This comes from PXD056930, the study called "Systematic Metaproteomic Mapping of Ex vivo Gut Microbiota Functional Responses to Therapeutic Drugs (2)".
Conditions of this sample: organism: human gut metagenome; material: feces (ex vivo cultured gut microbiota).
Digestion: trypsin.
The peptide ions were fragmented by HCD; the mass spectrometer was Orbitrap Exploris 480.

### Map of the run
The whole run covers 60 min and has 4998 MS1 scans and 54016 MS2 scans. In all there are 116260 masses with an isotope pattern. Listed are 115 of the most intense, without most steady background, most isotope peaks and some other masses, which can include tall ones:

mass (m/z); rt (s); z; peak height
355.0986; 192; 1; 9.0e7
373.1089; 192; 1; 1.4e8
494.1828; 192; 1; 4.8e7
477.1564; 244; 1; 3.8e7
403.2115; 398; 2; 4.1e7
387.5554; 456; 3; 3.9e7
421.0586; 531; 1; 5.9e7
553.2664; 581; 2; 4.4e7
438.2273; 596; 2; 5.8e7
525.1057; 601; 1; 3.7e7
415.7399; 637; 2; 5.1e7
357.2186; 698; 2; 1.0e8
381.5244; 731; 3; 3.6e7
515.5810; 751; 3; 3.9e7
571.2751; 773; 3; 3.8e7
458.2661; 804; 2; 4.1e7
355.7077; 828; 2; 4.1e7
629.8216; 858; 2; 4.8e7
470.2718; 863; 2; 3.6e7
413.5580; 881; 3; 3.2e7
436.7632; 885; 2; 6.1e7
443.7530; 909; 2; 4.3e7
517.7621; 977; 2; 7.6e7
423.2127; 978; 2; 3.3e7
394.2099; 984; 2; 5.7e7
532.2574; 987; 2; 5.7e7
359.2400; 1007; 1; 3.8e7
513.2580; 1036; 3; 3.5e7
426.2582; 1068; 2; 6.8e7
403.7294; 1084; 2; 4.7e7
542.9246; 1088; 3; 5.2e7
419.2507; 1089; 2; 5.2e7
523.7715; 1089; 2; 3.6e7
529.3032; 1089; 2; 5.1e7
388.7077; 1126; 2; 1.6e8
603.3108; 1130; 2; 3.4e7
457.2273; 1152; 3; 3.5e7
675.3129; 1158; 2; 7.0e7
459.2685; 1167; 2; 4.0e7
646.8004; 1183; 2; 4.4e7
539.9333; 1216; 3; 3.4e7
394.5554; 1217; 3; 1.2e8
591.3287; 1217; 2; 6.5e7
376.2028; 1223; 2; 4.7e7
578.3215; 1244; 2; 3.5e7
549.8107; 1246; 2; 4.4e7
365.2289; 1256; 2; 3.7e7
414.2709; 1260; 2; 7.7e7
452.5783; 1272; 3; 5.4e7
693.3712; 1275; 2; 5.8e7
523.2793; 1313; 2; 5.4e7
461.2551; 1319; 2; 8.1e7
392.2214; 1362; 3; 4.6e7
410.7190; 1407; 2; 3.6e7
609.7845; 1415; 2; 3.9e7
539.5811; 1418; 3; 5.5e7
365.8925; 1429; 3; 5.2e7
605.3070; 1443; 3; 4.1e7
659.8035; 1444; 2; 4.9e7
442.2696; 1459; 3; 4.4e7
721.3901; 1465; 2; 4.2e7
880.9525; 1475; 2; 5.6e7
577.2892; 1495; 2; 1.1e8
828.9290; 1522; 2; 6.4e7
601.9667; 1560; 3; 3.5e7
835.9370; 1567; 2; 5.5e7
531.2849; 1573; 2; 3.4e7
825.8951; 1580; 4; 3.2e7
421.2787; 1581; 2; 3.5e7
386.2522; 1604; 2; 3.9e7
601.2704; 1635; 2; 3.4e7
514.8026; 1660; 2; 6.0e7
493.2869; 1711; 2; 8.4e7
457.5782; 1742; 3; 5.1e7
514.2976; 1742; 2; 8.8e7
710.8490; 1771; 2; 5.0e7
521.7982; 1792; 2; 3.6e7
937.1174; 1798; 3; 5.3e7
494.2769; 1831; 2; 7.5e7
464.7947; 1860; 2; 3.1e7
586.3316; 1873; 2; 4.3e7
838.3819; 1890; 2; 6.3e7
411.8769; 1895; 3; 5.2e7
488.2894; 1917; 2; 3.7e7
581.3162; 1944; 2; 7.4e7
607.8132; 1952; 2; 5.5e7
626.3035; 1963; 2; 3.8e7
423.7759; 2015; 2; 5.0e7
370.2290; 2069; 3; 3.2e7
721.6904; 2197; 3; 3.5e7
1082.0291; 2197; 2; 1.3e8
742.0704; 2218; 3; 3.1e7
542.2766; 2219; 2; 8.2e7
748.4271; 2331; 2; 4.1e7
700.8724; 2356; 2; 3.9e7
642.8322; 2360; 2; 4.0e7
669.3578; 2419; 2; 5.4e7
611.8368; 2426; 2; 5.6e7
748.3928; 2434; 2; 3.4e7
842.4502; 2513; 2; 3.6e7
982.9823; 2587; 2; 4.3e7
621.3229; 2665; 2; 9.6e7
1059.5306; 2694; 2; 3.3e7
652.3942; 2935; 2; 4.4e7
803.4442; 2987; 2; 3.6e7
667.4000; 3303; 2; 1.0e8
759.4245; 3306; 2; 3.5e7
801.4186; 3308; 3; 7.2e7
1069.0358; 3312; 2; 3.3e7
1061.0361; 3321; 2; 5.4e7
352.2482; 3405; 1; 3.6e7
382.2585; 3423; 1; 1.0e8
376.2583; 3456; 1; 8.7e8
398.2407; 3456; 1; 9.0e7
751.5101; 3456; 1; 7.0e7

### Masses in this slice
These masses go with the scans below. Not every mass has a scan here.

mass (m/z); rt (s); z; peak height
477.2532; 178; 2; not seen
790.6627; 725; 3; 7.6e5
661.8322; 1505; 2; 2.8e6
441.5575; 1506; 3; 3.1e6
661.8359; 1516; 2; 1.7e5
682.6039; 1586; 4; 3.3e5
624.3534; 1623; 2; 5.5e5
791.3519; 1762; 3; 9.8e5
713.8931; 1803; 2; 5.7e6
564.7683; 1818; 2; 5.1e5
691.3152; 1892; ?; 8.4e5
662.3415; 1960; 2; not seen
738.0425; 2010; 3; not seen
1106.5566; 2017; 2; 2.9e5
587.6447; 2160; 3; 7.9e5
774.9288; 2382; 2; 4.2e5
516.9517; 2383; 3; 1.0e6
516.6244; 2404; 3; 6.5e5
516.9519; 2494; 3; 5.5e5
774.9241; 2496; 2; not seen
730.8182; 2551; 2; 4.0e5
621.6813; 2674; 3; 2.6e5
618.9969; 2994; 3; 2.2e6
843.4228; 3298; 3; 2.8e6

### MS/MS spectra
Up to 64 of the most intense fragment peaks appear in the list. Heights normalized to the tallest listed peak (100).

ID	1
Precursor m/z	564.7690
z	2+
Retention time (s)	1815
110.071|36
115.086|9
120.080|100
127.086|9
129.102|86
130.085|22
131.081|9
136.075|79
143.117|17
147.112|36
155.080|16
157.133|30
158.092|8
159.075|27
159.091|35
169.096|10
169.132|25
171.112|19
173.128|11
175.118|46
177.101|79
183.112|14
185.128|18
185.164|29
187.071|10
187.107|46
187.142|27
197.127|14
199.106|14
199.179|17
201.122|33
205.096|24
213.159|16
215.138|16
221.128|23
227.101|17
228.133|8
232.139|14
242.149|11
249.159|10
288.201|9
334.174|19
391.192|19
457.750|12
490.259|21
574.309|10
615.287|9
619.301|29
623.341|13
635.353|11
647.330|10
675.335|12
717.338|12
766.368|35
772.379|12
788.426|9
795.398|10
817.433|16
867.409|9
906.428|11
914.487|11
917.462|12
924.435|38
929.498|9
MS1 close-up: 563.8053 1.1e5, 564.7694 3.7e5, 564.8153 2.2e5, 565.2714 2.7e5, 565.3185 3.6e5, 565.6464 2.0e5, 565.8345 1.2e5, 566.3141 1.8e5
Putative IDs: {"GFGTFEVSER": "99%"}
Assignments: 120.080 (imm(F)), 177.101 (a2+), 175.118 (y1+), 924.435 (y8+), 766.368 (y6+), 619.301 (y5+), 205.096 (b2+), 490.259 (y4+), 391.192 (y3+), 906.428 (y8-H2O+), 867.409 (y7+), 158.092 (y1-NH3+)

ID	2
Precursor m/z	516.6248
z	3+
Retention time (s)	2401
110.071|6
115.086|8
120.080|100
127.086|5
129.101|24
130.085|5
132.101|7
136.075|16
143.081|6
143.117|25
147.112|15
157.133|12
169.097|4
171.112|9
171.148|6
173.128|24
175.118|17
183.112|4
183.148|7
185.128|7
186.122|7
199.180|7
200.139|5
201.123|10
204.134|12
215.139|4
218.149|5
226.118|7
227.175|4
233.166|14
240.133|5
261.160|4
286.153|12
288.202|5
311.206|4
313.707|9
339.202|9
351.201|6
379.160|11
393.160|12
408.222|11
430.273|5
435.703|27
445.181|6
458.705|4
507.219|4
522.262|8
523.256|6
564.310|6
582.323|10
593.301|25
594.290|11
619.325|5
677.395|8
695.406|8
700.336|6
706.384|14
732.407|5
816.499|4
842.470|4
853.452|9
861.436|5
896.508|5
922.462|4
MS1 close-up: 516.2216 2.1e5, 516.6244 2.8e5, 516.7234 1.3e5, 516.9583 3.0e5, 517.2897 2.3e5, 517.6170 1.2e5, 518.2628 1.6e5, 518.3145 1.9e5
Putative IDs: {"EKVPAGIFLANGFGK": "99%"}
Assignments: 120.080 (imm(F)), 593.301 (y6+), 129.101 (y1-H2O+), 147.112 (y1+), 706.384 (y7+), 204.134 (y2+), 408.222 (y4+), 582.323 (b6+), 339.202 (b3-H2O+), 853.452 (y8+), 522.262 (y5+), 695.406 (b7+), 677.395 (b7-H2O+), 186.122 (y2-H2O+), 226.118 (int(PAG)), 564.310 (b6-H2O+), 351.201 (y3+), 130.085 (y1-NH3+), 240.133 (b2-H2O+), 842.470 (b8+)

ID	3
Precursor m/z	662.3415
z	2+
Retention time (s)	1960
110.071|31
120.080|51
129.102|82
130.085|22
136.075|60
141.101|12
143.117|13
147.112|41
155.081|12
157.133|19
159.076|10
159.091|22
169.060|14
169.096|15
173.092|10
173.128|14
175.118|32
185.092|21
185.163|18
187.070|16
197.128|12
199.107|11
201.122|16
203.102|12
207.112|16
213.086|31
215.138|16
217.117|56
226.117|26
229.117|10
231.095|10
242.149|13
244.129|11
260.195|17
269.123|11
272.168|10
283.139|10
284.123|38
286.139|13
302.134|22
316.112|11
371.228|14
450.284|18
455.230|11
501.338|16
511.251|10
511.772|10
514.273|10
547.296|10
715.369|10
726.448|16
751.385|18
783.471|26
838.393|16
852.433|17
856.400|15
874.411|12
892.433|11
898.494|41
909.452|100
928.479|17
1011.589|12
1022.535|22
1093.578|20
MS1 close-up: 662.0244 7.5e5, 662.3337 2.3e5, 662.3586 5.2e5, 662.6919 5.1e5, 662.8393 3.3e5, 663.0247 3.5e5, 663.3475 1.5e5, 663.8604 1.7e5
Putative IDs: none found

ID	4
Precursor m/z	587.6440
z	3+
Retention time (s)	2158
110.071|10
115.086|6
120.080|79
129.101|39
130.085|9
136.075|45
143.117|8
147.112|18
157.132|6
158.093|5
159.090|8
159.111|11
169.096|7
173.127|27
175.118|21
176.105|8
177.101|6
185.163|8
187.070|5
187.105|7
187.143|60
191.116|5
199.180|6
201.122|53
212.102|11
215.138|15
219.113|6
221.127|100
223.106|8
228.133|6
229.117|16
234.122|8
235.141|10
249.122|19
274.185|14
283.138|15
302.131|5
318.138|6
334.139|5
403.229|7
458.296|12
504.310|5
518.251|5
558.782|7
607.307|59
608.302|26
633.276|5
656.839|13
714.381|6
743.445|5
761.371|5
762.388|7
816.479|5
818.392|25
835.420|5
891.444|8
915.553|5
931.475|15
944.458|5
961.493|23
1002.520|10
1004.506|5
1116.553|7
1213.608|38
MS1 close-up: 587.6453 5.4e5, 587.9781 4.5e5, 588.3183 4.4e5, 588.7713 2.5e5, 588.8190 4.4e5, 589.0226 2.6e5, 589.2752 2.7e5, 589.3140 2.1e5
Putative IDs: {"TFSIVPNALGKDDEVR": "99%"}
Assignments: 221.127 (a2+), 120.080 (imm(F)), 607.307 (y11++), 201.122 (int(SI)), 1213.608 (y11+), 173.127 (int(SI-CO)), 818.392 (y7+), 175.118 (y1+), 249.122 (b2+), 229.117 (int(EV)), 931.475 (y8+), 283.138 (int(PNA)), 274.185 (y2+), 656.839 (y12++), 212.102 (int(PN)), 1002.520 (y9+), 1116.553 (y10+), 558.782 (y10++), 403.229 (y3+), 318.138 (b3-H2O+), 518.251 (y4+), 633.276 (y5+), 761.371 (y6+), 158.093 (y1-NH3+)

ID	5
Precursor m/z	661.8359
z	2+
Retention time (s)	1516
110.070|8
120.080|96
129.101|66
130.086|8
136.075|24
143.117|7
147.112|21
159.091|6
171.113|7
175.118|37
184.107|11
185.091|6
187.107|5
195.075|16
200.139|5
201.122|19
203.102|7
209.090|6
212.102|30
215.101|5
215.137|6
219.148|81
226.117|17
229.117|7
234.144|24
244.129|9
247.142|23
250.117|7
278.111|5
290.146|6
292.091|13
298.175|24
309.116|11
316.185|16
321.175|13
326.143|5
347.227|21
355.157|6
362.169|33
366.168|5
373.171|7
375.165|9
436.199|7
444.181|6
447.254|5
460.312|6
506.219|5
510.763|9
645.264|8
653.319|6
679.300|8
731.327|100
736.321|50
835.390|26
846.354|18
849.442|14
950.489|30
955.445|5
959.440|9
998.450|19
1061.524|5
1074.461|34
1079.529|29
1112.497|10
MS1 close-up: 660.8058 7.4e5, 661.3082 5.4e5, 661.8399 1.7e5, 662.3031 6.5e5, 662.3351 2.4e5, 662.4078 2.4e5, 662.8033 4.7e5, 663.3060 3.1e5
Putative IDs: {"DKETGEEFVIR": "90%"}
Assignments: 120.080 (imm(F)), 175.118 (y1+), 950.489 (y8+), 1079.529 (y9+), 226.117 (b2-H2O+), 849.442 (y7+), 244.129 (b2+), 373.171 (b3+), 355.157 (b3-H2O+), 653.319 (p-NH3++), 1061.524 (y9-H2O+)
Likely also present: NPNYVGGWDSSK/2 at m/z 662.31, with 147.112 (y1+), 212.102 (b2+), 234.144 (y2+), 321.175 (y3+), 326.143 (b3+), 436.199 (y4+), 679.300 (y6+), 736.321 (y7+), 835.390 (y8+), 998.450 (y9+), 1112.497 (y10+)

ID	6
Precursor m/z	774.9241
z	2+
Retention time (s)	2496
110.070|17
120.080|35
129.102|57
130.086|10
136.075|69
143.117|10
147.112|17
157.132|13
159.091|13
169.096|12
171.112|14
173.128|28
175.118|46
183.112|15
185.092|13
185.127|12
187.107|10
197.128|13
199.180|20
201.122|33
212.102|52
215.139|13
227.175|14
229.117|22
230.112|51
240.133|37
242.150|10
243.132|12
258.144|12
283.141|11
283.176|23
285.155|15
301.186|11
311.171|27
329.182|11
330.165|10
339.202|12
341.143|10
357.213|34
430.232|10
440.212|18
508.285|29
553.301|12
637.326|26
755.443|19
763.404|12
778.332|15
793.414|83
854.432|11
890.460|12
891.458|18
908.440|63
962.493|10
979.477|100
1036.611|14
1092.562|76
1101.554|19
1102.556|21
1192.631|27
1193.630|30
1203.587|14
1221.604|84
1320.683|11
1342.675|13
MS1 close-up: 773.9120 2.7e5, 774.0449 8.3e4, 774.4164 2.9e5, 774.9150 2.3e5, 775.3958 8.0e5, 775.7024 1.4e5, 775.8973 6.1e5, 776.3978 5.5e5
Putative IDs: {"EKVPAGIFLAN[Deamidated]GFGK": "45%", "anything else": "55%"}
Assignments: 129.102 (y1-H2O+), 240.133 (b2-H2O+), 120.080 (imm(F)), 357.213 (b3+), 1193.630 (y12+ iso1), 1192.631 (y12+), 147.112 (y1+), 258.144 (b2+), 339.202 (b3-H2O+), 854.432 (y8+), 130.086 (y1-NH3+), 187.107 (y2-NH3+)

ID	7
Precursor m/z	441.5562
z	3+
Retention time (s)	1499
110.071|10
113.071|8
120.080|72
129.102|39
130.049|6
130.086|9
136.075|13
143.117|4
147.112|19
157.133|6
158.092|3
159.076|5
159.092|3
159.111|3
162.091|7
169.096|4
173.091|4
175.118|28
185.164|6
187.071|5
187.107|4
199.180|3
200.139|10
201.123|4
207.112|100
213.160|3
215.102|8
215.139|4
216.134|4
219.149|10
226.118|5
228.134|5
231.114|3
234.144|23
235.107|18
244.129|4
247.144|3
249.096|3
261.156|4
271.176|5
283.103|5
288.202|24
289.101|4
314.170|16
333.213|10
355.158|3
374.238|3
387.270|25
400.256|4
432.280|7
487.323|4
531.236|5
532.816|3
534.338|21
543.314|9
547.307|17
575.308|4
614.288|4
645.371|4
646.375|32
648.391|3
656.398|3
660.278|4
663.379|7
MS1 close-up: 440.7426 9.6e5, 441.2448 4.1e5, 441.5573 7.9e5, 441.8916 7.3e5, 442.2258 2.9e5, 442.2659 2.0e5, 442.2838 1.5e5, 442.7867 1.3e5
Putative IDs: {"DKETGEEFVIR": "99%"}
Assignments: 120.080 (imm(F)), 175.118 (y1+), 387.270 (y3+), 288.202 (y2+), 534.338 (y4+), 663.379 (y5+), 271.176 (y2-NH3+), 226.118 (b2-H2O+), 531.236 (b5+), 244.129 (b2+), 645.371 (y5-H2O+), 660.278 (b6+), 216.134 (a2+), 355.158 (b3-H2O+), 158.092 (y1-NH3+)
Likely also present: SFVDVVSK/2 at m/z 440.74, with 147.112 (y1+), 234.144 (y2+), 235.107 (b2+), 333.213 (y3+), 432.280 (y4+), 547.307 (y5+), 646.375 (y6+)

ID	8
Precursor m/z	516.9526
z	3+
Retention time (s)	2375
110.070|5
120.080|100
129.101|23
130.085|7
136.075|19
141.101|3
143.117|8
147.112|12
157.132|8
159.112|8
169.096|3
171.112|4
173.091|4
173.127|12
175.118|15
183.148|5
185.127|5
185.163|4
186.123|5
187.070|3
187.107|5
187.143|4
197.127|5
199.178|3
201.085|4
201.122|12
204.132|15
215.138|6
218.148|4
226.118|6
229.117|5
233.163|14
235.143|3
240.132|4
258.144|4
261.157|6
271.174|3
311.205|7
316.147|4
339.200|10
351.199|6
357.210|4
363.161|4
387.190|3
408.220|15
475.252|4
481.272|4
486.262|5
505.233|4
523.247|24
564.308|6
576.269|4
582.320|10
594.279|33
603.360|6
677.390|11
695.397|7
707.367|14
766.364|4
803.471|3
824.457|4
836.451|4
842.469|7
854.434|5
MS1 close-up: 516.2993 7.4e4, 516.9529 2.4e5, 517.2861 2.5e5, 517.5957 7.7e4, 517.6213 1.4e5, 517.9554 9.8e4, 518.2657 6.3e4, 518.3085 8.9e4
Compared with scan 2, the neutral mass is about 0.98 Da heavier. Shared peaks include that scan's b6+, b7+, b8+, y1+, y2+, y3+ and y4+. Moved by the same mass: scan 2's y5+ to 523.247, y6+ to 594.279, y7+ to 707.367, y8+ to 854.434.
Putative IDs: {"EKVPAGIFLAN[Deamidated]GFGK": "99%"}
Assignments: 120.080 (imm(F)), 594.279 (y6+), 523.247 (y5+), 129.101 (y1-H2O+), 204.132 (y2+), 408.220 (y4+), 707.367 (y7+), 233.163 (int(IF-CO)), 147.112 (y1+), 677.390 (b7-H2O+), 582.320 (b6+), 339.200 (b3-H2O+), 157.132 (int(LA-CO)), 143.117 (int(GI-CO)), 695.397 (b7+), 130.085 (y1-NH3+), 842.469 (b8+), 351.199 (y3+), 226.118 (int(PAG)), 261.157 (int(IF)), 564.308 (b6-H2O+), 854.434 (y8+), 197.127 (int(VP)), 186.123 (y2-H2O+), 185.127 (int(LA)), 187.107 (y2-NH3+), 258.144 (b2+), 357.210 (b3+), 240.132 (b2-H2O+), 824.457 (b8-H2O+), 171.112 (int(GI)), 141.101 (int(PA-CO)), 169.096 (int(PA)), 187.070 (int(AN[Deamidated]))

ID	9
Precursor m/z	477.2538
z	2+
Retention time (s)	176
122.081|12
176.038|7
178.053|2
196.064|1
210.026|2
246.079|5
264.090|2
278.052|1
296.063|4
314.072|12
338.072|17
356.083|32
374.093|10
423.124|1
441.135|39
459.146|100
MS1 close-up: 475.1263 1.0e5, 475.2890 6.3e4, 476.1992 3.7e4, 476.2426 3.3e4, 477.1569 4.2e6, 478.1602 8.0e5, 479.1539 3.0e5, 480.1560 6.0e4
Putative IDs: no peptide assigned

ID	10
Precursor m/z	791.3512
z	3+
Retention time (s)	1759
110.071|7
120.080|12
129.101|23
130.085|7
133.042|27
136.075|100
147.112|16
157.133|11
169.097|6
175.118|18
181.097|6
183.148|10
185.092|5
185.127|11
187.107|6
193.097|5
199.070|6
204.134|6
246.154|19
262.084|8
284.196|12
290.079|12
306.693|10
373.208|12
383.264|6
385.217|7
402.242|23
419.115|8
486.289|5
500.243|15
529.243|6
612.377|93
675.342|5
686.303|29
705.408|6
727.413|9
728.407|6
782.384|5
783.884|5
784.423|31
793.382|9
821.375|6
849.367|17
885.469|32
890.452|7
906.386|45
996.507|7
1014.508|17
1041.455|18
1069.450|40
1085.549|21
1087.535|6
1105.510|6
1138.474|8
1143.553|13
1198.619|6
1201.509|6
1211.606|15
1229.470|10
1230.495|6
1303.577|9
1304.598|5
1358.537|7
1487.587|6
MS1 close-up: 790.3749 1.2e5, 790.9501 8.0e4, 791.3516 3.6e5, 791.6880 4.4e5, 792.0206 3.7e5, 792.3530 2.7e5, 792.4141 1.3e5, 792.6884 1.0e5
Putative IDs: {"RIDDGEYGYC[Carbamidomethyl]EETGDPIGVAR": "99%"}
Assignments: 136.075 (imm(Y)), 612.377 (y6+), 906.386 (b8+), 1069.450 (b9+), 885.469 (y9+), 784.423 (y8+), 686.303 (b6+), 133.042 (imm(C(cam))), 402.242 (y4+), 246.154 (y2+), 1041.455 (a9+), 175.118 (y1+), 849.367 (b7+), 1014.508 (y10+), 500.243 (b4+), 1143.553 (y11+), 290.079 (int(C[Carbamidomethyl]E)), 306.693 (y6++), 1229.470 (b10+), 1303.577 (y12+), 727.413 (y7+), 262.084 (int(C[Carbamidomethyl]E-CO)), 996.507 (y10-H2O+), 1358.537 (b11+), 385.217 (b3+), 821.375 (a7+)

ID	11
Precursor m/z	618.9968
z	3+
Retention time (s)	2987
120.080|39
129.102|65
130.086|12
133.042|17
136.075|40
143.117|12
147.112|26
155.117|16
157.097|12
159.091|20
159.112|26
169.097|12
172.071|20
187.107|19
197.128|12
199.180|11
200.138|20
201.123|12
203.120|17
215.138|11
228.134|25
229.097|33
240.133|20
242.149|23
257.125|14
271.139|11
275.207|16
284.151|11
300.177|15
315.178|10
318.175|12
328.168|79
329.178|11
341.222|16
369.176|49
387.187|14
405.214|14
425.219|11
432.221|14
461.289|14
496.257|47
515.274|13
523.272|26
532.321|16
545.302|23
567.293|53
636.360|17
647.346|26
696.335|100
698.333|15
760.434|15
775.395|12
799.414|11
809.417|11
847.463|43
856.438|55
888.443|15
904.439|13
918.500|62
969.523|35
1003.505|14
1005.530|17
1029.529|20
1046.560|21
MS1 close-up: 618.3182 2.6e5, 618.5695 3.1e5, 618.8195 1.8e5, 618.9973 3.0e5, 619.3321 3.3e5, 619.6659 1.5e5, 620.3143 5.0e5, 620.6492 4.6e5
Putative IDs: unassigned
Some peaks fit a peptide that may have been co-isolated: VGFDKVEIDPMGNVLGYIGHGPR/4 at m/z 618.32, with 157.097 (b2+), 523.272 (y5+), 636.360 (y6+), 775.395 (b7+), 856.438 (y8+), 969.523 (y9+), 1003.505 (b9+)

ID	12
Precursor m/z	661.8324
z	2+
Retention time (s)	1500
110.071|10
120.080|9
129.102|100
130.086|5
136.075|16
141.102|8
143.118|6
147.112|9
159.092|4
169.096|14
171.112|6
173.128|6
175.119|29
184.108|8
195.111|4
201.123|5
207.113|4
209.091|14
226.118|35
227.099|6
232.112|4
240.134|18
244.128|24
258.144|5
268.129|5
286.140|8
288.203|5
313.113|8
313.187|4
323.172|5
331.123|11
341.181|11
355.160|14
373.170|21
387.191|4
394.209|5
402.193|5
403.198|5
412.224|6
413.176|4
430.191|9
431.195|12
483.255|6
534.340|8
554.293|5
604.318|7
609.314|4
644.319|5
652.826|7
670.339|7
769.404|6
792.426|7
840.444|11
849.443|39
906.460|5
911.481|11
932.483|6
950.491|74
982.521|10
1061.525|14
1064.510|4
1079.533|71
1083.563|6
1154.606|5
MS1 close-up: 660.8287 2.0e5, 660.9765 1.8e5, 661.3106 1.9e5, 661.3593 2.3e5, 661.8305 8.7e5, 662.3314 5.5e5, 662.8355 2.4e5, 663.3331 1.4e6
Same neutral mass as scan 7, in a different charge state and at about the same time. The peaks in common include that scan's b2+, y1+, y2+ and y4+.
Putative IDs: {"DKETGEEFVIR": "99%"}
Assignments: 950.491 (y8+), 1079.533 (y9+), 849.443 (y7+), 226.118 (b2-H2O+), 175.119 (y1+), 244.128 (b2+), 373.170 (b3+), 240.134 (int(KE-H2O)), 355.160 (b3-H2O+), 1061.525 (y9-H2O+), 120.080 (imm(F)), 534.340 (y4+), 652.826 (p-H2O++), 604.318 (y10++), 792.426 (y6+), 932.483 (y8-H2O+), 227.099 (b2-NH3+), 288.203 (y2+), 258.144 (int(KE))

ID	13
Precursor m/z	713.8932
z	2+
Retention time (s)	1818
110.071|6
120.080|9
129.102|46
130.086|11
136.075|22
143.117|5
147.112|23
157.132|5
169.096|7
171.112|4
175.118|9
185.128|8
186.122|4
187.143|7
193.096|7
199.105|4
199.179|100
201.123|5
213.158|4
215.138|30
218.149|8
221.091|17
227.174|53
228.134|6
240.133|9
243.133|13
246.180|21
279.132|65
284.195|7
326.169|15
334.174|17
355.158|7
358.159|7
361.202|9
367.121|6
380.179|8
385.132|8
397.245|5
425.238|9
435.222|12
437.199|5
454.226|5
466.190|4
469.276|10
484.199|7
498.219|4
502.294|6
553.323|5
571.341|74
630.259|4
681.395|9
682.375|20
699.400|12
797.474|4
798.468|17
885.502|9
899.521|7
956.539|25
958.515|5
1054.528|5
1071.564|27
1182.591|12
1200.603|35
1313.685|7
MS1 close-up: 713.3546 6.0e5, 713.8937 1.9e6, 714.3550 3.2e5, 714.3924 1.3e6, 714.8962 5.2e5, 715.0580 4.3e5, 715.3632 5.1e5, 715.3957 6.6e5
Putative IDs: {"ILEN[Deamidated]GTVQPLDVK": "99%"}
Assignments: 199.179 (a2+), 571.341 (y5+), 227.174 (b2+), 129.102 (y1-H2O+), 1200.603 (y11+), 215.138 (int(LE-CO)), 1071.564 (y10+), 956.539 (y9+), 147.112 (y1+), 246.180 (y2+), 682.375 (y6-NH3+), 798.468 (y7+), 326.169 (int(PLD)), 243.133 (int(LE)), 1182.591 (y11-H2O+), 699.400 (y6+), 130.086 (y1-NH3+), 681.395 (y6-H2O+), 361.202 (y3+), 425.238 (int(PLDV)), 1313.685 (y12+), 358.159 (int(LEN[Deamidated])), 899.521 (y8+), 228.134 (int(VQ)), 201.123 (int(TV)), 1054.528 (y10-NH3+), 454.226 (int(QPLD))

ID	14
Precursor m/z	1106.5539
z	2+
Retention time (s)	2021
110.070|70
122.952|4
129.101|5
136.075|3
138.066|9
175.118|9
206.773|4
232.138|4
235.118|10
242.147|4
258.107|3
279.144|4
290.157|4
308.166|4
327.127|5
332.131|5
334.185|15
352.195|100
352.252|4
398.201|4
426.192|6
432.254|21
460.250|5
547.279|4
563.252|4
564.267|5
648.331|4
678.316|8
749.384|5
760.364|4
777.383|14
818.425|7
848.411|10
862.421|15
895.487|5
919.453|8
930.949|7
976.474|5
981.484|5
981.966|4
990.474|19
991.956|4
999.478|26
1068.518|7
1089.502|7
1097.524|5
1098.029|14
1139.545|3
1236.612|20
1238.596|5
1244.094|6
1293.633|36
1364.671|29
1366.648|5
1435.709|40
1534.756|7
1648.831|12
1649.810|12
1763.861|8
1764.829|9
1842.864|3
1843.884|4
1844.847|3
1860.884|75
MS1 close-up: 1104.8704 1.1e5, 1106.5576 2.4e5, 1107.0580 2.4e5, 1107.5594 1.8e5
Putative IDs: {"TLHPDNVAAGPASYGLTDSLGR": "99%"}
Assignments: 352.195 (b3+), 1860.884 (y19+), 110.070 (imm(H)), 1435.709 (y15+), 1293.633 (y13+), 1364.671 (y14+), 999.478 (y20++), 432.254 (y4+), 1236.612 (y12+), 990.474 (y20-H2O++), 334.185 (b3-H2O+), 1098.029 (p-NH3++), 777.383 (b7+), 1648.831 (y17+), 235.118 (int(HP)), 848.411 (b8+), 175.118 (y1+), 678.316 (b6+), 919.453 (b9+), 1763.861 (y18+), 1068.518 (y10+), 930.949 (y19++), 1534.756 (y16+), 818.425 (y8+), 426.192 (int(PDNV)), 564.267 (b5+), 976.474 (b10+), 981.484 (y9+), 327.127 (int(PDN)), 1097.524 (p-H2O++), 749.384 (a7+), 1843.884 (y19-NH3+), 232.138 (y2+), 547.279 (y5+), 648.331 (y6+), 760.364 (b7-NH3+), 981.966 (b20-H2O++), 242.147 (int(VAA)), 136.075 (imm(Y)), 1139.545 (y11+), 1842.864 (y19-H2O+)

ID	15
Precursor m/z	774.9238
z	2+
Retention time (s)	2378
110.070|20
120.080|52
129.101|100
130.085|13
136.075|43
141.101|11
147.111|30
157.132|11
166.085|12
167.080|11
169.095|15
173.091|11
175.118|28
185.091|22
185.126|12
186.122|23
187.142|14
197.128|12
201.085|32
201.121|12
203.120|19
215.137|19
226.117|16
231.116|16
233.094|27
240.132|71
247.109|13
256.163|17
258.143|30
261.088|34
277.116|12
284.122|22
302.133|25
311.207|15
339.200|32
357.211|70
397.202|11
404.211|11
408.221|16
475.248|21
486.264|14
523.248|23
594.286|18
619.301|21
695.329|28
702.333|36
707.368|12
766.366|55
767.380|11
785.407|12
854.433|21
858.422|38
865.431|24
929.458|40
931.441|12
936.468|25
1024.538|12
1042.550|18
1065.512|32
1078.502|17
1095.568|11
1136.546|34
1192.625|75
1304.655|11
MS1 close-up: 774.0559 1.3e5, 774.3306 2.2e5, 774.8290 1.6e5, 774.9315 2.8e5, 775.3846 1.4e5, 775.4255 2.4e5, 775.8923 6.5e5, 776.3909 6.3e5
Same neutral mass as scan 8, at another charge and at about the same time. Recurring here: scan 8's b2+, b3+, y1+, y4+, y5+, y6+, y7+ and y8+.
Putative IDs: {"EKVPAGIFLAN[Deamidated]GFGK": "99%"}
Assignments: 129.101 (y1-H2O+), 1192.625 (y12+), 240.132 (b2-H2O+), 357.211 (b3+), 120.080 (imm(F)), 339.200 (b3-H2O+), 147.111 (y1+), 258.143 (b2+), 186.122 (y2-H2O+), 523.248 (y5+), 854.433 (y8+), 594.286 (y6+), 226.117 (int(PAG)), 408.221 (y4+), 486.264 (int(PAGIF)), 130.085 (y1-NH3+), 707.368 (y7+), 1024.538 (y10+), 1095.568 (y11+)

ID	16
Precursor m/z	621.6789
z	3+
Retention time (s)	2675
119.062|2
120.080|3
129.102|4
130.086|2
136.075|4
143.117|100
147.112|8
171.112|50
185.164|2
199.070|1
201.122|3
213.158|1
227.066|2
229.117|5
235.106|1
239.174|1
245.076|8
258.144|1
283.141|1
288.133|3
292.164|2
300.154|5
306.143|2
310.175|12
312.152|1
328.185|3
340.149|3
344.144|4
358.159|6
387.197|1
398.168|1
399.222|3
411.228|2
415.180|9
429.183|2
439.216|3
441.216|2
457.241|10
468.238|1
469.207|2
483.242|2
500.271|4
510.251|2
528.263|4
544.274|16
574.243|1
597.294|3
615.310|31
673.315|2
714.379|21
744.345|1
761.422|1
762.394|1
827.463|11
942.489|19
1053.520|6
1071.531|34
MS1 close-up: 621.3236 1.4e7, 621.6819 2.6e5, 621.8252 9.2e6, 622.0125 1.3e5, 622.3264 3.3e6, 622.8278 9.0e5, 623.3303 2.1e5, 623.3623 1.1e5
Putative IDs: unknown
Some peaks fit a peptide that may have been co-isolated: AVEDLVASFYK/2 at m/z 621.32, with 147.112 (y1+), 171.112 (b2+), 300.154 (b3+), 310.175 (y2+), 415.180 (b4+), 528.263 (b5+), 544.274 (y4+), 615.310 (y5+), 714.379 (y6+), 827.463 (y7+), 942.489 (y8+), 1071.531 (y9+)

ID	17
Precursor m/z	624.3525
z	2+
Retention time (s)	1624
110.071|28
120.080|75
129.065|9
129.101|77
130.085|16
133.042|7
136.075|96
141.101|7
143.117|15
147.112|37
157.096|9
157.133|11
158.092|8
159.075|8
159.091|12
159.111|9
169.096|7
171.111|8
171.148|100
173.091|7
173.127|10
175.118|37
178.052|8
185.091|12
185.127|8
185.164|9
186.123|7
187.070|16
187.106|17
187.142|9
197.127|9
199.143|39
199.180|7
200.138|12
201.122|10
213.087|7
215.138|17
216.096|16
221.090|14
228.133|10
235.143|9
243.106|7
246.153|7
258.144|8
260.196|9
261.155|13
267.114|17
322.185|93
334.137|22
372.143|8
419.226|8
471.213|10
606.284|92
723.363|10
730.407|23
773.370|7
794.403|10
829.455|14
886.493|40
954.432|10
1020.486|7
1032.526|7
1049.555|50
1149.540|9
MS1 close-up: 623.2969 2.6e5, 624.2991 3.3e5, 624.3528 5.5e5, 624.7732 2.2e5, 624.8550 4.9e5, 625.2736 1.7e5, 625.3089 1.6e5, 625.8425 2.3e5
Putative IDs: {"VVYGVNQEVLK": "99%"}
Assignments: 171.148 (a2+), 136.075 (imm(Y)), 129.101 (y1-H2O+), 1049.555 (y9+), 886.493 (y8+), 199.143 (b2+), 147.112 (y1+), 730.407 (y6+), 130.085 (y1-NH3+), 471.213 (int(VNQE)), 260.196 (y2+), 419.226 (b4+), 1032.526 (y9-NH3+)

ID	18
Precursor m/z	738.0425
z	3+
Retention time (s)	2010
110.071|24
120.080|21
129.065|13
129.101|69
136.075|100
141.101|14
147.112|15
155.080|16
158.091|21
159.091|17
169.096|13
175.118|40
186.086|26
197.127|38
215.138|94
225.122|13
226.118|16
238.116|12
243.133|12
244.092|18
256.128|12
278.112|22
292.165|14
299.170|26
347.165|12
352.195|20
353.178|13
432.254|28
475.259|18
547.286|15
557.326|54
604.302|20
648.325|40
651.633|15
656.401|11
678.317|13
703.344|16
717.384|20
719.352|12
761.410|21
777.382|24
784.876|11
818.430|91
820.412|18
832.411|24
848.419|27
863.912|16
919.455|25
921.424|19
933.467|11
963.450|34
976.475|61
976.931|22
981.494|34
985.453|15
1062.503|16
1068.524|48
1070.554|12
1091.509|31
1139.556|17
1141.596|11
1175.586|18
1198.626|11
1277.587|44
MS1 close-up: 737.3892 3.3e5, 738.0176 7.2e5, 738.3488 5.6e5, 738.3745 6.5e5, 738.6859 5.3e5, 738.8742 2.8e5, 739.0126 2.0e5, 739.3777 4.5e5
Same neutral mass as scan 14, at another charge and at about the same time. Recurring here: scan 14's y1+, y4+, y5+, y6+, y8+, y9+, y10+ and y11+.
Putative IDs: {"TLHPDNVAAGPASYGLTDSLGR": "90%"}
Assignments: 136.075 (imm(Y)), 215.138 (b2+), 818.430 (y8+), 976.475 (b10+), 1068.524 (y10+), 648.325 (y6+), 175.118 (y1+), 197.127 (b2-H2O+), 981.494 (y9+), 432.254 (y4+), 848.419 (b8+), 299.170 (int(VAAG)), 919.455 (b9+), 777.382 (b7+), 110.071 (imm(H)), 158.091 (y1-NH3+), 761.410 (y7+), 352.195 (b3+), 1139.556 (y11+), 226.118 (int(AGP)), 155.080 (int(GP)), 547.286 (y5+), 141.101 (int(PA-CO)), 169.096 (int(PA)), 678.317 (b6+), 129.065 (int(AG)), 238.116 (int(PAS-H2O)), 256.128 (int(PAS))
Likely also present: EIQDSAYKWQMDIEKGDR/3 at m/z 738.01, with 243.133 (b2+), 347.165 (y3+), 475.259 (y4+), 604.302 (y5+), 717.384 (y6+), 832.411 (y7+), 963.450 (y8+), 1091.509 (y9+), 1277.587 (y10+)

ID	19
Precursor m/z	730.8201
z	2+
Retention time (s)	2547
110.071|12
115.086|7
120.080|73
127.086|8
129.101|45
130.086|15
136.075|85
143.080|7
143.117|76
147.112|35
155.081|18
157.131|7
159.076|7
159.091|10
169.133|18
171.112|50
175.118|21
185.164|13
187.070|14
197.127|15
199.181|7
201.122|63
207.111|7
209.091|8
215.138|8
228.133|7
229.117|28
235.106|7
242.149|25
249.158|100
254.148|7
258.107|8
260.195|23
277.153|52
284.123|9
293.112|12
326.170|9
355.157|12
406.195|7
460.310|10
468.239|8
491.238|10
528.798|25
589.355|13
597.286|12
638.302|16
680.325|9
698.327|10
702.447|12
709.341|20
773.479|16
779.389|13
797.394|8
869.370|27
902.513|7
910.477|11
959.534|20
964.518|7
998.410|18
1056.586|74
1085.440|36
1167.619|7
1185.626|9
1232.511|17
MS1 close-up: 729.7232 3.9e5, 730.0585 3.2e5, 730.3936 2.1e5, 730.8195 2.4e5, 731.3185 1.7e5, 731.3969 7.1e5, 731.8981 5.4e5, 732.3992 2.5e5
Putative IDs: {"DIFSEC[Carbamidomethyl]AFMNAR": "99%"}
Assignments: 120.080 (imm(F)), 201.122 (a2+), 1085.440 (y9+), 229.117 (b2+), 869.370 (y7+), 175.118 (y1+), 709.341 (y6+), 998.410 (y8+), 1232.511 (y10+), 638.302 (y5+), 491.238 (y4+)

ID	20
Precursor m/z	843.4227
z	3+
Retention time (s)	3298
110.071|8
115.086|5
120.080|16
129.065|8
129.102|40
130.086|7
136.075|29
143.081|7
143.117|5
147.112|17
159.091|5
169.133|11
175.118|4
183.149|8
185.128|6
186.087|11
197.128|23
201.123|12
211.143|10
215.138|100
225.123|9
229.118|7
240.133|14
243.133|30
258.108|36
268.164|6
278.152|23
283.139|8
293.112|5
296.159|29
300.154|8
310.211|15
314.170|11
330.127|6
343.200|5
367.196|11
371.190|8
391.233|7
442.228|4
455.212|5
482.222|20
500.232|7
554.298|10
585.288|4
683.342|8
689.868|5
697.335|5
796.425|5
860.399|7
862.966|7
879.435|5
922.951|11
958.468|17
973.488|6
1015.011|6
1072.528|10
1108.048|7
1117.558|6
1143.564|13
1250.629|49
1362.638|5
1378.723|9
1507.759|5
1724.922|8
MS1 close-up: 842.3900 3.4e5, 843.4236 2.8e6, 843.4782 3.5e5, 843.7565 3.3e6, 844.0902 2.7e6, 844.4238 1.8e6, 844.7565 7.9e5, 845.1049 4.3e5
Putative IDs: {"EIAADIASSYEKPEEVIEYIMK": "99%"}
Assignments: 215.138 (a2+), 1250.629 (y10+), 129.102 (y1-H2O+), 258.108 (int(AAD)), 243.133 (b2+), 136.075 (imm(Y)), 296.159 (b3-H2O+), 278.152 (y2+), 482.222 (b5-H2O+), 147.112 (y1+), 958.468 (y16++), 1143.564 (y20++), 201.123 (int(DI-CO)), 314.170 (b3+), 367.196 (b4-H2O+), 922.951 (y15++), 1072.528 (y18++), 554.298 (y4+), 1378.723 (y11+), 225.123 (b2-H2O+), 371.190 (int(IAAD)), 683.342 (y5+), 300.154 (int(ADI)), 500.232 (b5+), 391.233 (y3+), 130.086 (y1-NH3+), 1108.048 (y19++), 143.081 (int(AA)), 229.118 (int(DI)), 1015.011 (y17++), 185.128 (int(IA)), 115.086 (int(AA-CO)), 1507.759 (y12+), 689.868 (y11++), 293.112 (int(YE)), 697.335 (int(PEEVIE)), 796.425 (y6+), 455.212 (int(PEEV)), 879.435 (y14++)

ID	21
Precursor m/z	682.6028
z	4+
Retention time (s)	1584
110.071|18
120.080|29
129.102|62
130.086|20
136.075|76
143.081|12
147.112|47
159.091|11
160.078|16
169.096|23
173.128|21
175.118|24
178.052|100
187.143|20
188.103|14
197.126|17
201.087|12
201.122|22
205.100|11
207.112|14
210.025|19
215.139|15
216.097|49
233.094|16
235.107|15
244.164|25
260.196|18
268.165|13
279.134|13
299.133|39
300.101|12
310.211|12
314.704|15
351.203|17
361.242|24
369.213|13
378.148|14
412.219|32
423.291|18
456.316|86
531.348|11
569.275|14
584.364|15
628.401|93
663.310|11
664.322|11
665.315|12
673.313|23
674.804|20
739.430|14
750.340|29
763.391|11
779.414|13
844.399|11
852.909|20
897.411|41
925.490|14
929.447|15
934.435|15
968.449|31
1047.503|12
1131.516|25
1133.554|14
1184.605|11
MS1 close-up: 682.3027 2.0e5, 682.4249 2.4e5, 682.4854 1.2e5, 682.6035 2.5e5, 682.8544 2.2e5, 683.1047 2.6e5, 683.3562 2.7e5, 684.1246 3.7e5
Putative IDs: {"NTTIPTKHSQVFSTAEDNQPAVTIK": "90%"}
Assignments: 628.401 (y6+), 129.102 (y1-H2O+), 216.097 (b2+), 147.112 (y1+), 299.133 (b3-H2O+), 412.219 (b4-H2O+), 120.080 (imm(F)), 361.242 (y3+), 130.086 (y1-NH3+), 260.196 (y2+), 110.071 (imm(H)), 929.447 (b17++), 314.704 (y6++), 188.103 (a2+), 739.430 (y7-NH3+), 369.213 (int(PAVT)), 268.165 (int(PAV)), 531.348 (y5+)
Likely also present: MTYAFSSATC[Carbamidomethyl]PK/2 at m/z 682.30, with 233.094 (b2+), 244.164 (y2+), 663.310 (y6+), 750.340 (y7+), 897.411 (y8+), 968.449 (y9+), 1131.516 (y10+)

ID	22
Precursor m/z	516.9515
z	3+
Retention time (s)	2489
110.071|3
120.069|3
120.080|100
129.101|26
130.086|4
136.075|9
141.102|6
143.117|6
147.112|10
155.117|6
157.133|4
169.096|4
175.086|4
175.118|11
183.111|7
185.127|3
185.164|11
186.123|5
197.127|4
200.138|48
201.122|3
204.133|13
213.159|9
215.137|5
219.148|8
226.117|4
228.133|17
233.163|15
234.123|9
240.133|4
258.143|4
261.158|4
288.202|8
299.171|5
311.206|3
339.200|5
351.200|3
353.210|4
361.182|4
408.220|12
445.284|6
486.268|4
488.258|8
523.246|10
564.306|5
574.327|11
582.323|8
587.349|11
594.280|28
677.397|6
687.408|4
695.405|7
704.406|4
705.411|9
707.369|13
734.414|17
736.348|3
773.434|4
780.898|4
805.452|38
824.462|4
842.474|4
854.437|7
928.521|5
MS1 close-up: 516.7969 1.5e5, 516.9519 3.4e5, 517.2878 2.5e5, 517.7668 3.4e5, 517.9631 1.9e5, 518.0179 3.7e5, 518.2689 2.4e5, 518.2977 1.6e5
Same neutral mass as scan 15, in a different charge state, but 2 min later. Shared peaks include that scan's b2+, y1+, y4+, y5+, y6+, y7+ and y8+.
Putative IDs: {"EKVPAGIFLAN[Deamidated]GFGK": "99%"}
Assignments: 120.080 (imm(F)), 594.280 (y6+), 129.101 (y1-H2O+), 707.369 (y7+), 204.133 (y2+), 408.220 (y4+), 523.246 (y5+), 147.112 (y1+), 582.323 (b6+), 695.405 (b7+), 854.437 (y8+), 677.397 (b7-H2O+), 339.200 (b3-H2O+), 564.306 (b6-H2O+), 186.123 (y2-H2O+), 226.117 (int(PAG)), 240.133 (b2-H2O+), 486.268 (int(PAGIF)), 824.462 (b8-H2O+), 842.474 (b8+), 130.086 (y1-NH3+), 258.143 (b2+), 351.200 (y3+)

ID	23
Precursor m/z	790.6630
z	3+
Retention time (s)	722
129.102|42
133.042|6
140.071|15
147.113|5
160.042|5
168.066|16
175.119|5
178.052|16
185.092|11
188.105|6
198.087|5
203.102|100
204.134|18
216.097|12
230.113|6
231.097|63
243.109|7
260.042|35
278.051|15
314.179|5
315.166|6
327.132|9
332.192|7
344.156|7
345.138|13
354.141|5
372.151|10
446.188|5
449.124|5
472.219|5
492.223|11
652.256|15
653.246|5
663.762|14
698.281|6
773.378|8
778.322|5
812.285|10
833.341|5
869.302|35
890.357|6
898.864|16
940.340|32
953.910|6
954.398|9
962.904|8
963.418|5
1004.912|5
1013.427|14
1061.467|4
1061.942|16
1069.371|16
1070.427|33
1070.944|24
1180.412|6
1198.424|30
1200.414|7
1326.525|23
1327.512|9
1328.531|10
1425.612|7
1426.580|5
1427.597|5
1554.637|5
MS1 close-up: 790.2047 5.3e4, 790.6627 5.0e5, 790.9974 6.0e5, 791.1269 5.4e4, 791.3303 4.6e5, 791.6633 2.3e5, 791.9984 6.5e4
Putative IDs: {"TENTQNQEVKEEAGC[Carbamidomethyl]C[Carbamidomethyl]C[Carbamidomethyl]QGK": "99%"}
Assignments: 203.102 (a2+), 231.097 (b2+), 129.102 (y1-H2O+), 869.302 (y7+), 1070.427 (y18++), 940.340 (y8+), 1198.424 (y10+), 1326.525 (y11+), 204.134 (y2+), 898.864 (y15++), 1069.371 (y9+), 1061.942 (y18-NH3++), 652.256 (y5+), 663.762 (y11++), 1013.427 (y17++), 345.138 (b3+), 216.097 (int(NT)), 492.223 (y4+), 372.151 (int(NQE)), 812.285 (y6+), 954.398 (y16-NH3++), 327.132 (b3-H2O+), 962.904 (y16++), 243.109 (int(QN)), 332.192 (y3+), 1425.612 (y12+), 344.156 (int(NTQ)), 953.910 (y16-H2O++), 133.042 (imm(C(cam))), 188.105 (int(NT-CO)), 315.166 (y3-NH3+), 1180.412 (y10-H2O+), 230.113 (int(TQ)), 890.357 (y15-NH3++), 1554.637 (y13+), 198.087 (int(NT-H2O)), 1004.912 (y17-NH3++), 147.113 (y1+), 446.188 (b4+), 833.341 (y14-NH3++), 354.141 (int(NQE-H2O)), 314.179 (y3-H2O+), 449.124 (int(C[Carbamidomethyl]C[Carbamidomethyl]Q))

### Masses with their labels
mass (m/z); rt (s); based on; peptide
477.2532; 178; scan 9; no label
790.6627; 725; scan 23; TENTQNQEVKEEAGC[Carbamidomethyl]C[Carbamidomethyl]C[Carbamidomethyl]QGK
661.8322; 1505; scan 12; DKETGEEFVIR
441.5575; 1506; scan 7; DKETGEEFVIR
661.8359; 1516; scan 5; DKETGEEFVIR
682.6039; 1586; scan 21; NTTIPTKHSQVFSTAEDNQPAVTIK
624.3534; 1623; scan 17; VVYGVNQEVLK
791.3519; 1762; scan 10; RIDDGEYGYC[Carbamidomethyl]EETGDPIGVAR
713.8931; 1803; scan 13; ILEN[Deamidated]GTVQPLDVK
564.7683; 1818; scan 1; GFGTFEVSER
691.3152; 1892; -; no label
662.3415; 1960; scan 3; no label
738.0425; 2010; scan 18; TLHPDNVAAGPASYGLTDSLGR
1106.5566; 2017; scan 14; TLHPDNVAAGPASYGLTDSLGR
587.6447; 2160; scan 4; TFSIVPNALGKDDEVR
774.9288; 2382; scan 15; EKVPAGIFLAN[Deamidated]GFGK
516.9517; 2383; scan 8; EKVPAGIFLAN[Deamidated]GFGK
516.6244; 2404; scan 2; EKVPAGIFLANGFGK
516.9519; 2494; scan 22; EKVPAGIFLAN[Deamidated]GFGK
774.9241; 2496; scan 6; EKVPAGIFLAN[Deamidated]GFGK (only a guess)
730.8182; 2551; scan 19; DIFSEC[Carbamidomethyl]AFMNAR
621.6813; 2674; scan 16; no label
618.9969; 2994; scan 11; no label
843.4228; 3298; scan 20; EIAADIASSYEKPEEVIEYIMK